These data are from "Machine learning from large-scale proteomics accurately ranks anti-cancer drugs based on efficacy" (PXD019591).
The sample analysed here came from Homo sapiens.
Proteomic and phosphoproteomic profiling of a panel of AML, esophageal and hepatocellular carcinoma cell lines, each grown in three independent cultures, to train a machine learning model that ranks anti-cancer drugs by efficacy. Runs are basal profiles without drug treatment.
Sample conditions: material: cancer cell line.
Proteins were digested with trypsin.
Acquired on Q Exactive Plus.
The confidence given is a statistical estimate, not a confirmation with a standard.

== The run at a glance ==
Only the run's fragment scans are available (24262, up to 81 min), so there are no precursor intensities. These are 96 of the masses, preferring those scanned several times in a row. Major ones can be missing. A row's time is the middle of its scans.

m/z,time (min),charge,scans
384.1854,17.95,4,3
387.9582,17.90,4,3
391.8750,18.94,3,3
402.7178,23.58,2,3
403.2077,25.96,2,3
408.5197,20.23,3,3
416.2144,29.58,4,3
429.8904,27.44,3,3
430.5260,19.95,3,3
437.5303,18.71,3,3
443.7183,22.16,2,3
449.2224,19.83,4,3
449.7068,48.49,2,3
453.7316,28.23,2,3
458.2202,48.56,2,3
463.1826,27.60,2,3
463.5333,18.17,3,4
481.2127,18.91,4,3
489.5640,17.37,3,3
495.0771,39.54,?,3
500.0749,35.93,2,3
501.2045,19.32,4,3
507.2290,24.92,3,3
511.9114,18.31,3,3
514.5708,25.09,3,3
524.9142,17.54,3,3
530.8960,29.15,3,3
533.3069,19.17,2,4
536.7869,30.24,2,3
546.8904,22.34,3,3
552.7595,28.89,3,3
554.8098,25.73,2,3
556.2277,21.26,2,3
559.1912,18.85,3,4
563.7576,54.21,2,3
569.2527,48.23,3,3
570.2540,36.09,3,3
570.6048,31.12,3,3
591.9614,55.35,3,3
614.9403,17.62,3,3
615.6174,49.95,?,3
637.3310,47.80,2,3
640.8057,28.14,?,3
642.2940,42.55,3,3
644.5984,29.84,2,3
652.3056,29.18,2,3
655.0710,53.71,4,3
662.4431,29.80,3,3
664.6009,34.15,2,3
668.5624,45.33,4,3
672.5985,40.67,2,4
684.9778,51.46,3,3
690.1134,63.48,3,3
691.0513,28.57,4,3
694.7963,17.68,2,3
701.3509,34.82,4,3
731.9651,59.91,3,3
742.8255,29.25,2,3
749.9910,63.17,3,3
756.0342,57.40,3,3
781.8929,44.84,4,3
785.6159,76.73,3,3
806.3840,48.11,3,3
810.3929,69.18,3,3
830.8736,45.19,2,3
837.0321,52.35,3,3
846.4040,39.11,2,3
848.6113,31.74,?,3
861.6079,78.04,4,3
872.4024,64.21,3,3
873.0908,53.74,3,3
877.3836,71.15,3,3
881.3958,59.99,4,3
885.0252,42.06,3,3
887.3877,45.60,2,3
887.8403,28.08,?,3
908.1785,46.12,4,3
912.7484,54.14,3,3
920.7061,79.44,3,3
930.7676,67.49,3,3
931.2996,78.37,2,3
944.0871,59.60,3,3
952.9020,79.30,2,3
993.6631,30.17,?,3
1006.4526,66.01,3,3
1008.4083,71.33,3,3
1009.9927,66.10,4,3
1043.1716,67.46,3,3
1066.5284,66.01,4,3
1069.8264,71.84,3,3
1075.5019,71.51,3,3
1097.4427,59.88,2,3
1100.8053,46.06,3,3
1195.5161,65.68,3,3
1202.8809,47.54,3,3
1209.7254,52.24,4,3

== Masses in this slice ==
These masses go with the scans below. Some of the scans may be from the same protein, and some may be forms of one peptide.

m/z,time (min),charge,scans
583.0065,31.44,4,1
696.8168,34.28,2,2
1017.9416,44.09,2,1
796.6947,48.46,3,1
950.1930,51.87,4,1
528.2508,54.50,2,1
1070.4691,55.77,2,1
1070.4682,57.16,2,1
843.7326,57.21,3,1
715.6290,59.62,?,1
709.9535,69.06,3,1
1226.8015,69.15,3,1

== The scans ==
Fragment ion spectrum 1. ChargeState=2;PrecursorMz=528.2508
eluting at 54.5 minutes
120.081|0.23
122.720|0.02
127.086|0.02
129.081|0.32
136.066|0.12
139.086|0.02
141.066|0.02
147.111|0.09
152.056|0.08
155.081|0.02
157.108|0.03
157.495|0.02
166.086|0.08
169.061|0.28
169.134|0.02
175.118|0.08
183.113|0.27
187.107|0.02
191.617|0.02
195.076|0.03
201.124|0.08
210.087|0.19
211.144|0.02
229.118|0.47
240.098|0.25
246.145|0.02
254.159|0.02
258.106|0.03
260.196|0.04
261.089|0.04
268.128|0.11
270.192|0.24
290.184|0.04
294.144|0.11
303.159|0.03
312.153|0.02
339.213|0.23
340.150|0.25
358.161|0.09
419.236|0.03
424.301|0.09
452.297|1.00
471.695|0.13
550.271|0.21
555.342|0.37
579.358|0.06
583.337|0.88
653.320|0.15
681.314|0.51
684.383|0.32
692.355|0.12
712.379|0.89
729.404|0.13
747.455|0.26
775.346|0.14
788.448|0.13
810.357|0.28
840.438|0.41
Suggested sequence: RLS[Phospho]LMEQV (0.99)
Peaks accounted for: 246.145 -> y2, 270.192 -> b2, 550.271 -> b4, 681.314 -> b5, 810.357 -> b6, 229.118 -> y2-NH3, 358.161 -> y3-NH3, 339.213 -> b3-H3PO4, 452.297 -> b4-H3PO4, 583.337 -> b5-H3PO4, 712.379 -> b6-H3PO4, 840.438 -> b7-H3PO4, 653.320 -> a5, 240.098 -> EQ-H2O internal, 258.106 -> EQ internal, 261.089 -> ME internal

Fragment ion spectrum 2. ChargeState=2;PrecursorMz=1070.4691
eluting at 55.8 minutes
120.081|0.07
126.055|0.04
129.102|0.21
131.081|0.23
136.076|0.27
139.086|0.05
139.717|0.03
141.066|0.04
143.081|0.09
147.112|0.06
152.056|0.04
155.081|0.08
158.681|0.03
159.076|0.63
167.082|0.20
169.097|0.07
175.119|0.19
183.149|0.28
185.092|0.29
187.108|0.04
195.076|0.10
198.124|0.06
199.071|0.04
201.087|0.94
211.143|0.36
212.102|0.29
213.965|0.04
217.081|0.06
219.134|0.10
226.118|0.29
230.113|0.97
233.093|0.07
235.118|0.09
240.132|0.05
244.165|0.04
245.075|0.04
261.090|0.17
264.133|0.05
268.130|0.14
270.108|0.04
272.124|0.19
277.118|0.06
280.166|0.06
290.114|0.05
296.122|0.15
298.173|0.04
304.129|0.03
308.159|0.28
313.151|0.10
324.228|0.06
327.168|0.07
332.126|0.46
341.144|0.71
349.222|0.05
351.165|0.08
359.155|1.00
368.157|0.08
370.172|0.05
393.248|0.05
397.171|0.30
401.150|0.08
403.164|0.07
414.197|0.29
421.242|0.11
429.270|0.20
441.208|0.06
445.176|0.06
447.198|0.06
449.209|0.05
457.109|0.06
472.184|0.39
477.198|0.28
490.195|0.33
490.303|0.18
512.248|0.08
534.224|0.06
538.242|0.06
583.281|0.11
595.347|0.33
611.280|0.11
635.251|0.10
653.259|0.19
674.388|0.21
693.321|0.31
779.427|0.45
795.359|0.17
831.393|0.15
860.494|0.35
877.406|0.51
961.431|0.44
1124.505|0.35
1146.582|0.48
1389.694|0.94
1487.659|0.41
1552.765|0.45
Suggested sequence: SAAEMYGSVTEHPSPS[Phospho]PLLS (0.95)
Peaks accounted for: 219.134 -> y2, 429.270 -> y4, 693.321 -> y6, 877.406 -> y8, 159.076 -> b2, 230.113 -> b3, 359.155 -> b4, 490.195 -> b5, 653.259 -> b6, 595.347 -> y6-H3PO4, 779.427 -> y8-H3PO4, 1146.582 -> y11-H3PO4, 1389.694 -> y14-H3PO4, 1552.765 -> y15-H3PO4, 141.066 -> b2-H2O, 212.102 -> b3-H2O, 341.144 -> b4-H2O, 472.184 -> b5-H2O, 635.251 -> b6-H2O, 131.081 -> a2, 143.081 -> AA internal, 167.082 -> PS-H2O internal, 169.097 -> SV-H2O internal, 183.149 -> PL-CO internal, 185.092 -> PS internal, 187.108 -> SV internal, 201.087 -> AE internal, 211.143 -> PL internal, 233.093 -> EM-CO internal, 235.118 -> HP internal, 261.090 -> EM internal, 272.124 -> AAE internal, 324.228 -> PLL internal, 332.126 -> AEM internal, 368.157 -> TEH internal, 403.164 -> AAEM internal, 136.076 -> immonium Y

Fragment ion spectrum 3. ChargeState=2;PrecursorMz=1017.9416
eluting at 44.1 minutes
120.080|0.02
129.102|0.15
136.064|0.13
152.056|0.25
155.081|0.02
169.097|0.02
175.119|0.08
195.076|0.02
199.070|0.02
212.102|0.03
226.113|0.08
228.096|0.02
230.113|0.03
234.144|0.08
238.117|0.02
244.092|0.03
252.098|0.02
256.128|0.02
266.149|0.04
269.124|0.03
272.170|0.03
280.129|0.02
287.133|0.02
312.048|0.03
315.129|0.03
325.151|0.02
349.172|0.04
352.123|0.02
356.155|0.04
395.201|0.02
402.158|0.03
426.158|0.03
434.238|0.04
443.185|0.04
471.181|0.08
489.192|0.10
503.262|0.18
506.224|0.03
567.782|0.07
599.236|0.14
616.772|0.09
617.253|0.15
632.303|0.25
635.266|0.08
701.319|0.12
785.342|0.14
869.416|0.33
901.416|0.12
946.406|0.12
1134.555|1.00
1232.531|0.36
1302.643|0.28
Suggested sequence: no confident match

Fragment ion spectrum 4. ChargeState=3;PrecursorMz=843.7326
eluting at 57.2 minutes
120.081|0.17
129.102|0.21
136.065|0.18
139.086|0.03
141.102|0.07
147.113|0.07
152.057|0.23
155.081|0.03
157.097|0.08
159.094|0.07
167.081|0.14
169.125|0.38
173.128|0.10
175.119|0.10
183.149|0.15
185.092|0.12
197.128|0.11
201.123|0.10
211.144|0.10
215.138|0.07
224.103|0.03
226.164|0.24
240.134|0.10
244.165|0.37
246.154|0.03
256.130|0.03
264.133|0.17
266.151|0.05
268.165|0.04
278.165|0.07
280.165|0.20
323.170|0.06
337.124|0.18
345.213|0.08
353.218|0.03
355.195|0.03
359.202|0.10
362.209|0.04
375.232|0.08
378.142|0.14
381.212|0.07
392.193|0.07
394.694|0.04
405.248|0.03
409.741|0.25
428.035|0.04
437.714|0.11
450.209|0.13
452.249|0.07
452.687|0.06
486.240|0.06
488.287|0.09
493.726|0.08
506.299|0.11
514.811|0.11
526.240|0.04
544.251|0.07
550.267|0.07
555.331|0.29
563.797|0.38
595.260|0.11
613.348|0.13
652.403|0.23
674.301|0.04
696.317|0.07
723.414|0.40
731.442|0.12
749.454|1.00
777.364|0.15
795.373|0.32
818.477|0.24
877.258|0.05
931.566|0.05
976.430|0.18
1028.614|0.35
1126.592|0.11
Suggested sequence: LSPFHGSS[Phospho]PPQSTPLS[Phospho]PPPLTPK (0.50) / LSPFHGS[Phospho]SPPQSTPLS[Phospho]PPPLTPK (0.25) / LSPFHGSSPPQS[Phospho]TPLS[Phospho]PPPLTPK (0.05) / another sequence or form (0.20)
The fragments leave the site open.
Peaks accounted for under the best match: 147.113 -> y1, 244.165 -> y2, 345.213 -> y3, 652.403 -> y6, 749.454 -> y7, 375.232 -> y7^2, 1126.592 -> y10, 563.797 -> y10^2, 201.123 -> b2, 129.102 -> y1-H2O, 731.442 -> y7-H2O, 818.477 -> y8-H3PO4, 409.741 -> y8-H3PO4^2, 931.566 -> y9-H3PO4, 1028.614 -> y10-H3PO4, 514.811 -> y10-H3PO4^2, 280.165 -> b3-H2O, 795.373 -> b8-H3PO4, 173.128 -> a2, 157.097 -> SP-CO internal, 167.081 -> SP-H2O internal, 183.149 -> PL-CO internal, 185.092 -> SP internal, 197.128 -> LT-H2O internal, 211.144 -> PL internal, 215.138 -> LT internal, 323.170 -> PPQ internal, 378.142 -> PLS[Phospho] internal, 405.248 -> PPPL internal, 506.299 -> PPPLT internal, 526.240 -> PFHGS internal, 120.081 -> immonium F

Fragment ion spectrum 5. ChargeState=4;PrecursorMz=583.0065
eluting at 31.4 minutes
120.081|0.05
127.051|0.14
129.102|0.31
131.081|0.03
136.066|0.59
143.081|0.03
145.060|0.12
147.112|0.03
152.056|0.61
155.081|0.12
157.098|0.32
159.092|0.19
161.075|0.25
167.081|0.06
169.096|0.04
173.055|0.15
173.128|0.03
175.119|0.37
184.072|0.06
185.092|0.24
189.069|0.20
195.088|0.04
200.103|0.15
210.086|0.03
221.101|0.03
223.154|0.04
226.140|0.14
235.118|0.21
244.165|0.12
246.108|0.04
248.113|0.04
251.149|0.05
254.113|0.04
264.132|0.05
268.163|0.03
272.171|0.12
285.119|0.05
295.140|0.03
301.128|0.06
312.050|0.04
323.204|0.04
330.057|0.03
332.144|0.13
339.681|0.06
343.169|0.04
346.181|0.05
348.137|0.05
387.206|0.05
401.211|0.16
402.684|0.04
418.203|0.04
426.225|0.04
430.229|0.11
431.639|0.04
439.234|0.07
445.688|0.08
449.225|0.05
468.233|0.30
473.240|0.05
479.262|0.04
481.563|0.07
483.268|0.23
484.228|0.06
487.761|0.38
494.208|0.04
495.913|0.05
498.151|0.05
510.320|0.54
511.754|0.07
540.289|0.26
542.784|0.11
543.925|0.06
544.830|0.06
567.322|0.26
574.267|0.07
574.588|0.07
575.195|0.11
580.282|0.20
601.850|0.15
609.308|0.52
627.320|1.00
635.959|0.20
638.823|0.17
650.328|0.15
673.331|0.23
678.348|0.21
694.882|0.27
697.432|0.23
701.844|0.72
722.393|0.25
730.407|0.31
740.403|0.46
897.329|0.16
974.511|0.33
Suggested sequence: SPSGLRS[Phospho]PSES[Phospho]PQHIAHPER (0.30) / S[Phospho]PSGLRSPSES[Phospho]PQHIAHPER (0.20) / S[Phospho]PSGLRS[Phospho]PSESPQHIAHPER (0.10) / SPS[Phospho]GLRSPSES[Phospho]PQHIAHPER (0.05) / another sequence or form (0.35)
The fragments leave the site open.
Peaks accounted for under the best match: 175.119 -> y1, 401.211 -> y3, 609.308 -> y5, 722.393 -> y6, 430.229 -> y7^2, 542.784 -> y9^2, 185.092 -> b2, 167.081 -> b2-H2O, 254.113 -> b3-H2O, 426.225 -> b9-H3PO4^2, 157.098 -> a2

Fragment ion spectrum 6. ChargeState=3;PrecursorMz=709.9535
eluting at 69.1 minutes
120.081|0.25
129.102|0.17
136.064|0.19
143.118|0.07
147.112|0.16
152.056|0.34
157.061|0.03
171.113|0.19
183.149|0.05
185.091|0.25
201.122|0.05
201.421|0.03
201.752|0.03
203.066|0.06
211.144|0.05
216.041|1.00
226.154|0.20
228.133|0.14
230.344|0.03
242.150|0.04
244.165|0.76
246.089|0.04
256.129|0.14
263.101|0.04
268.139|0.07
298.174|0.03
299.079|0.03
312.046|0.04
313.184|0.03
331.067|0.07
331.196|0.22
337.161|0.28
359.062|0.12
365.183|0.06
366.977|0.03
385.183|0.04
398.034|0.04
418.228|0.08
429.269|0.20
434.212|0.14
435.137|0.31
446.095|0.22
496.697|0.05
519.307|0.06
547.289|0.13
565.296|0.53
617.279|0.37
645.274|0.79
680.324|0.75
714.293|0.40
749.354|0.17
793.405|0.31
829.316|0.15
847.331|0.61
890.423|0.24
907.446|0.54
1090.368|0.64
Suggested sequence: [Gln->pyro-Glu]-QRS[Phospho]PLSDY[Phospho]MNLDFSSPK (0.95) / [Gln->pyro-Glu]-QRS[Phospho]PLS[Phospho]DYMNLDFSSPK (0.05)
The fragments leave the site open.
Peaks accounted for under the best match: 147.112 -> y1, 244.165 -> y2, 331.196 -> y3, 418.228 -> y4, 565.296 -> y5, 680.324 -> y6, 793.405 -> y7, 907.446 -> y8, 268.139 -> b2, 435.137 -> b3, 645.274 -> b5, 847.331 -> b7, 1090.368 -> b8, 129.102 -> y1-H2O, 226.154 -> y2-H2O, 313.184 -> y3-H2O, 890.423 -> y8-NH3, 337.161 -> b3-H3PO4, 434.212 -> b4-H3PO4, 547.289 -> b5-H3PO4, 714.293 -> b6-H2O, 749.354 -> b7-H3PO4, 829.316 -> b7-H2O, 496.697 -> b8-H3PO4^2, 617.279 -> a5, 183.149 -> PL-CO internal, 185.091 -> SP internal, 201.122 -> LS internal, 203.066 -> SD internal, 211.144 -> PL internal, 228.133 -> NL internal, 246.089 -> MN internal, 263.101 -> DF internal, 298.174 -> PLS internal, 331.067 -> DY[Phospho]-CO internal, 359.062 -> DY[Phospho] internal, 446.095 -> SDY[Phospho] internal, 120.081 -> immonium F, 216.041 -> immonium Y(ph)

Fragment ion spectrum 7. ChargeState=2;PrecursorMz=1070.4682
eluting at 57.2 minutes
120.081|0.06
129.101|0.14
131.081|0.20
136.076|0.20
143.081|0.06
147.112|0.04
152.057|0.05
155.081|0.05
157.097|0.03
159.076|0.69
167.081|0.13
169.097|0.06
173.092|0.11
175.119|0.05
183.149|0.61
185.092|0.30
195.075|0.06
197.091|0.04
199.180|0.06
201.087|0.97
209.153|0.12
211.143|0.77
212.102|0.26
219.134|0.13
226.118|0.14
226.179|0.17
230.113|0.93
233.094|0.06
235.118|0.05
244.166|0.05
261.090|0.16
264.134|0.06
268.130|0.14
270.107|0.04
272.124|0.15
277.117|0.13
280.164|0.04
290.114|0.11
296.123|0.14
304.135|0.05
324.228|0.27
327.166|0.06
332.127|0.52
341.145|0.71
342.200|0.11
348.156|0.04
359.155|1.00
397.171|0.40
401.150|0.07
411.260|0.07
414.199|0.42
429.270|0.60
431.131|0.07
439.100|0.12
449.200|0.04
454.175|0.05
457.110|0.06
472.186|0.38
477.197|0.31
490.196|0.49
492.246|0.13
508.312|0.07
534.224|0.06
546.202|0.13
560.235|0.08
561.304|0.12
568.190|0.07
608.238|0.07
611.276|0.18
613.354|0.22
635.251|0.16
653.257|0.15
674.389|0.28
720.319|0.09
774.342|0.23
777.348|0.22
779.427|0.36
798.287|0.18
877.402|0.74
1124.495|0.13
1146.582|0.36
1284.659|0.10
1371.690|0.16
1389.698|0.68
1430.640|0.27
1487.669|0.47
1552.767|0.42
Same precursor as scan 2. A modification may sit on another residue here, which would move the fragments between the two sites. The peaks in common include that scan's b2, b3, b4, b5, b6, y2, y4 and y8.
Suggested sequence: SAAEMYGSVTEHPS[Phospho]PSPLLS (0.90) / SAAEMYGSVTEHPSPS[Phospho]PLLS (0.05)
The fragments leave the site open.
Peaks accounted for under the best match: 219.134 -> y2, 429.270 -> y4, 613.354 -> y6, 877.402 -> y8, 1430.640 -> y13, 1487.669 -> y14, 159.076 -> b2, 230.113 -> b3, 359.155 -> b4, 490.196 -> b5, 653.257 -> b6, 411.260 -> y4-H2O, 779.427 -> y8-H3PO4, 1146.582 -> y11-H3PO4, 1389.698 -> y14-H3PO4, 1552.767 -> y15-H3PO4, 212.102 -> b3-H2O, 341.145 -> b4-H2O, 472.186 -> b5-H2O, 635.251 -> b6-H2O, 131.081 -> a2, 143.081 -> AA internal, 157.097 -> PS-CO internal, 167.081 -> PS-H2O internal, 173.092 -> AE-CO internal, 183.149 -> PL-CO internal, 185.092 -> PS internal, 201.087 -> AE internal, 211.143 -> PL internal, 233.094 -> EM-CO internal, 235.118 -> HP internal, 261.090 -> EM internal, 272.124 -> AAE internal, 324.228 -> PLL internal, 332.127 -> AEM internal, 508.312 -> PSPLL internal, 136.076 -> immonium Y

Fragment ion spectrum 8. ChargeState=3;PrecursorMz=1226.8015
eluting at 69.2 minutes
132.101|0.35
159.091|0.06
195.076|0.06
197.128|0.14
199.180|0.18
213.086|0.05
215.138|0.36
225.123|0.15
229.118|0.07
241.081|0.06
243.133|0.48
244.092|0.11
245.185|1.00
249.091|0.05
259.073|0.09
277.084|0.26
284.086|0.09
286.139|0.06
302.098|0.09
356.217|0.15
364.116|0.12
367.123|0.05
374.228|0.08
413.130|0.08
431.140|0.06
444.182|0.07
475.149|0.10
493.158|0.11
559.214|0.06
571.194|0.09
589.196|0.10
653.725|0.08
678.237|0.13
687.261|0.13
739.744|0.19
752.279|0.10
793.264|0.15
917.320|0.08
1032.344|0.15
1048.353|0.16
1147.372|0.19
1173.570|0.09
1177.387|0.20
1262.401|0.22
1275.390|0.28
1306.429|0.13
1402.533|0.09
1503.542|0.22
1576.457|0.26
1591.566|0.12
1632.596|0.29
Suggested sequence: M[Oxidation]ESEGGADDS[Phospho]AEEGDLLDDDDNEDRGDDQLELI (0.90)
Peaks accounted for: 132.101 -> y1, 245.185 -> y2, 374.228 -> y3, 1173.570 -> y10, 277.084 -> b2, 364.116 -> b3, 493.158 -> b4, 678.237 -> b7, 793.264 -> b8, 1576.457 -> b15, 356.217 -> y3-H2O, 213.086 -> b2-CH4SO, 259.073 -> b2-H2O, 475.149 -> b4-H2O, 589.196 -> b6-H2O, 1048.353 -> b11-H3PO4, 1177.387 -> b12-H3PO4, 1306.429 -> b13-H3PO4, 1591.566 -> b16-H3PO4, 249.091 -> a2, 215.138 -> LE-CO internal, 225.123 -> LE-H2O internal, 229.118 -> DL internal, 243.133 -> LE internal, 244.092 -> NE internal, 286.139 -> GDL internal, 302.098 -> ADD internal, 431.140 -> EEGD internal, 444.182 -> DRGD internal

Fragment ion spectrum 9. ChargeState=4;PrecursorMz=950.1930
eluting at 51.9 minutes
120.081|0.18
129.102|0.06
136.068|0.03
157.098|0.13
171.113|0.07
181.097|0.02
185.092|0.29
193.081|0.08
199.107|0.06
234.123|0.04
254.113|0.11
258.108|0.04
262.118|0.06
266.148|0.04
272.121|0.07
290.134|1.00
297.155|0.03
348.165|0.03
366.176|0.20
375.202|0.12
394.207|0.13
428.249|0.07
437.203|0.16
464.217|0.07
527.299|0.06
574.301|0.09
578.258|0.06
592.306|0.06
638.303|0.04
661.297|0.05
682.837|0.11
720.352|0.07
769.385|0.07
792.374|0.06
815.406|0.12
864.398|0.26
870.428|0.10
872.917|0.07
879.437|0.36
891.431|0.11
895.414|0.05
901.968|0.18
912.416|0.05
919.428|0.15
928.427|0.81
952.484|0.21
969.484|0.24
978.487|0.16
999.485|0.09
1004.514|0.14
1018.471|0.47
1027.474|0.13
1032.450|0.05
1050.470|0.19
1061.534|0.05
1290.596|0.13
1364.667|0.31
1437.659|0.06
Suggested sequence: VEHPNGTGVLGPHS[Phospho]PPAQPTPGPPDNTLQETGTFPSS (0.90)
Peaks accounted for: 193.081 -> y2, 290.134 -> y3, 437.203 -> y4, 366.176 -> b3, 891.431 -> b9, 1004.514 -> b10, 1061.534 -> b11, 864.398 -> b17^2, 928.427 -> b18^2, 1027.474 -> b20^2, 272.121 -> y3-H2O, 348.165 -> b3-H2O, 1364.667 -> b14-H3PO4, 682.837 -> b14-H3PO4^2, 815.406 -> b17-H3PO4^2, 879.437 -> b18-H3PO4^2, 919.428 -> b18-H2O^2, 978.487 -> b20-H3PO4^2, 1018.471 -> b20-H2O^2, 129.102 -> GV-CO internal, 157.098 -> GV internal, 171.113 -> LG internal, 181.097 -> PT-H2O internal, 185.092 -> PS internal, 199.107 -> PT internal, 258.108 -> QE internal, 266.148 -> PPA internal, 297.155 -> PAQ internal, 394.207 -> PPAQ internal, 578.258 -> PGPPDN internal, 592.306 -> PPAQPT internal, 120.081 -> immonium F

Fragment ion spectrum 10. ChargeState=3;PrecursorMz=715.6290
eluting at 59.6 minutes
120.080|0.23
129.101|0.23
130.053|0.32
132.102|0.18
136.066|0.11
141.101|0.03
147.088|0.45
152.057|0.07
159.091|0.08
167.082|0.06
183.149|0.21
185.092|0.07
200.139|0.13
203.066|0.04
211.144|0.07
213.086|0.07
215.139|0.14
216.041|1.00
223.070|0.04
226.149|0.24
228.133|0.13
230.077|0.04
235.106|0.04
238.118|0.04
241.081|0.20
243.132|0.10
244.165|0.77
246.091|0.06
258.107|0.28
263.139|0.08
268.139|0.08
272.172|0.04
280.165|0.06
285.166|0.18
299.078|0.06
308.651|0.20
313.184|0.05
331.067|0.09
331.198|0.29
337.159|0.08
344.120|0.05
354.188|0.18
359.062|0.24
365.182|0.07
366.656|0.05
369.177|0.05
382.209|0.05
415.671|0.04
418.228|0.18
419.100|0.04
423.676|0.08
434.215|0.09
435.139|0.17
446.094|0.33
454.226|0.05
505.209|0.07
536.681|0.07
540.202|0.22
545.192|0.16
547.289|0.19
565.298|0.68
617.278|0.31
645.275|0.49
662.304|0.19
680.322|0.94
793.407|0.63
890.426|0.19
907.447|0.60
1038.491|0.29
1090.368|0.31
Against scan 6, the neutral mass is about 17.03 Da heavier. Recurring here: that scan's y2, y3, y4, y5, y6, y7 and y8. Shifted by that mass: that scan's b2 to 285.166, b5 to 662.304.
Suggested sequence: QRS[Phospho]PLS[Phospho]DYMNLDFSSPK (0.85) / QRS[Phospho]PLSDY[Phospho]MNLDFSSPK (0.10)
The fragments leave the site open.
Peaks accounted for under the best match: 244.165 -> y2, 331.198 -> y3, 418.228 -> y4, 565.298 -> y5, 680.322 -> y6, 793.407 -> y7, 907.447 -> y8, 454.226 -> y8^2, 1038.491 -> y9, 285.166 -> b2, 662.304 -> b5, 129.101 -> y1-H2O, 313.184 -> y3-H2O, 547.289 -> y5-H2O, 890.426 -> y8-NH3, 268.139 -> b2-NH3, 354.188 -> b3-H3PO4, 435.139 -> b3-NH3, 645.275 -> b5-NH3, 423.676 -> b7-H3PO4^2, 1090.368 -> b8-NH3, 505.209 -> b8-H3PO4^2, 545.192 -> b8-H2O^2, 167.082 -> SP-H2O internal, 183.149 -> PL-CO internal, 185.092 -> SP internal, 200.139 -> NL-CO internal, 211.144 -> PL internal, 228.133 -> NL internal, 235.106 -> FS internal, 246.091 -> MN internal, 446.094 -> S[Phospho]DY internal, 120.080 -> immonium F

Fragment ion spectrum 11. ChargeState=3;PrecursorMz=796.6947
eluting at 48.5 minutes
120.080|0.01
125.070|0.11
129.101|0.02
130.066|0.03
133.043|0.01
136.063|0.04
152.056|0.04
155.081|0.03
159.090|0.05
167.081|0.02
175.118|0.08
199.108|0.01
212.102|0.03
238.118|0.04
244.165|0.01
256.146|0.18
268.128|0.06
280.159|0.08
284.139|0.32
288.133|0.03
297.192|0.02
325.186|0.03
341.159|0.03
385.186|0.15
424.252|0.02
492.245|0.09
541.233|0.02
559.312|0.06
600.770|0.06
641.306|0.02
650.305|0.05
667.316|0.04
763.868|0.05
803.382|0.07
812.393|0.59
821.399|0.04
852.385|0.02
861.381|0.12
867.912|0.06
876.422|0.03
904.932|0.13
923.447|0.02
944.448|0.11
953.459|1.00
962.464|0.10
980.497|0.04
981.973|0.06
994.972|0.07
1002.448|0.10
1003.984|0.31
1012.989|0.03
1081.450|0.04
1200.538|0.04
Suggested sequence: PWTPGQPGGLVGC[Carbamidomethyl]PGSGGS[Phospho]PMRR (0.80) / PWTPGQPGGLVGC[Carbamidomethyl]PGS[Phospho]GGSPMRR (0.20)
The fragments leave the site open.
Peaks accounted for under the best match: 175.118 -> y1, 559.312 -> y4, 280.159 -> y4^2, 1081.450 -> y10, 541.233 -> y10^2, 861.381 -> y17^2, 1002.448 -> y20^2, 284.139 -> b2, 385.186 -> b3, 667.316 -> b6, 821.399 -> b8, 492.245 -> y10-H3PO4^2, 1200.538 -> y12-H3PO4, 600.770 -> y12-H3PO4^2, 763.868 -> y16-H3PO4^2, 812.393 -> y17-H3PO4^2, 852.385 -> y17-H2O^2, 876.422 -> y18-H3PO4^2, 904.932 -> y19-H3PO4^2, 953.459 -> y20-H3PO4^2, 1003.984 -> y21-H3PO4^2, 803.382 -> b8-H2O, 256.146 -> a2, 155.081 -> PG internal, 199.108 -> TP internal, 212.102 -> PGG internal, 288.133 -> WT internal, 325.186 -> PGGL internal, 424.252 -> PGGLV internal, 133.043 -> immonium C(cam), 159.090 -> immonium W

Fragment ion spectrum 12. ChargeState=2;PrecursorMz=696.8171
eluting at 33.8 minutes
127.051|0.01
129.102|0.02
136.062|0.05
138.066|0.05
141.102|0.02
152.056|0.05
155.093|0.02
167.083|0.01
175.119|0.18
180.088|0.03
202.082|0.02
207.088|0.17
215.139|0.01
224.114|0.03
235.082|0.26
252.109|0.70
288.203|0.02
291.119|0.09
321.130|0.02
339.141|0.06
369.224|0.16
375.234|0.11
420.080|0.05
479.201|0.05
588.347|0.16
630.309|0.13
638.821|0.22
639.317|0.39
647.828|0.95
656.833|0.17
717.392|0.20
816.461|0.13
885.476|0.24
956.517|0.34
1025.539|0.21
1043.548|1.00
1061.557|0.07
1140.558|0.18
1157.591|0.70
Suggested sequence: HNSAS[Phospho]VENVSLR (0.99)
Peaks accounted for: 175.119 -> y1, 288.203 -> y2, 375.234 -> y3, 588.347 -> y5, 717.392 -> y6, 816.461 -> y7, 252.109 -> b2, 339.141 -> b3, 885.476 -> y8-H3PO4, 956.517 -> y9-H3PO4, 1043.548 -> y10-H3PO4, 1157.591 -> y11-H3PO4, 235.082 -> b2-NH3, 321.130 -> b3-H2O, 479.201 -> b5-H3PO4, 224.114 -> a2, 647.828 -> prec-H3PO4^2, 202.082 -> NS internal

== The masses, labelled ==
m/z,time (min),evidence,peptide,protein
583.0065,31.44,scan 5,SPSGLRS[Phospho]PSES[Phospho]PQHIAHPER (only a guess),"ZFYVE26, if the peptide is right"
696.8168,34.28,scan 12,HNSAS[Phospho]VENVSLR,IRS2
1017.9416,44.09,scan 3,not assigned,-
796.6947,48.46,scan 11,PWTPGQPGGLVGC[Carbamidomethyl]PGSGGS[Phospho]PMRR (site uncertain),IRS2
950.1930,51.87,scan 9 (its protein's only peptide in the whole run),VEHPNGTGVLGPHS[Phospho]PPAQPTPGPPDNTLQETGTFPSS,TRMT2A (rests on one peptide)
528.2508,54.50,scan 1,RLS[Phospho]LMEQV,IRS2
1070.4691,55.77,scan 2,SAAEMYGSVTEHPSPS[Phospho]PLLS,HNRNPC
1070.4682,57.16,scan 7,SAAEMYGSVTEHPS[Phospho]PSPLLS (site uncertain),HNRNPC
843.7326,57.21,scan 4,LSPFHGSS[Phospho]PPQSTPLS[Phospho]PPPLTPK (uncertain),"DOCK5, if the peptide is right"
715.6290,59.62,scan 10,QRS[Phospho]PLS[Phospho]DYMNLDFSSPK (site uncertain),IRS2
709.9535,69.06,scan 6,[Gln->pyro-Glu]-QRS[Phospho]PLSDY[Phospho]MNLDFSSPK (site uncertain),IRS2
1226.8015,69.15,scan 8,M[Oxidation]ESEGGADDS[Phospho]AEEGDLLDDDDNEDRGDDQLELI,HNRNPC

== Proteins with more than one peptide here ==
- Scans 1, 6, 10, 11 and 12: 4 peptides of Insulin receptor substrate 2 (IRS2, Q9Y4H2). These scans cover residues 971-987, 1107-1114, 1172-1183 and 1219-1241 of its 1338 residues.
- Scans 2, 7 and 8: 2 peptides of Heterogeneous nuclear ribonucleoproteins C1/C2 (HNRNPC, P07910). These scans cover residues 100-119 and 251-283 of its 306 residues.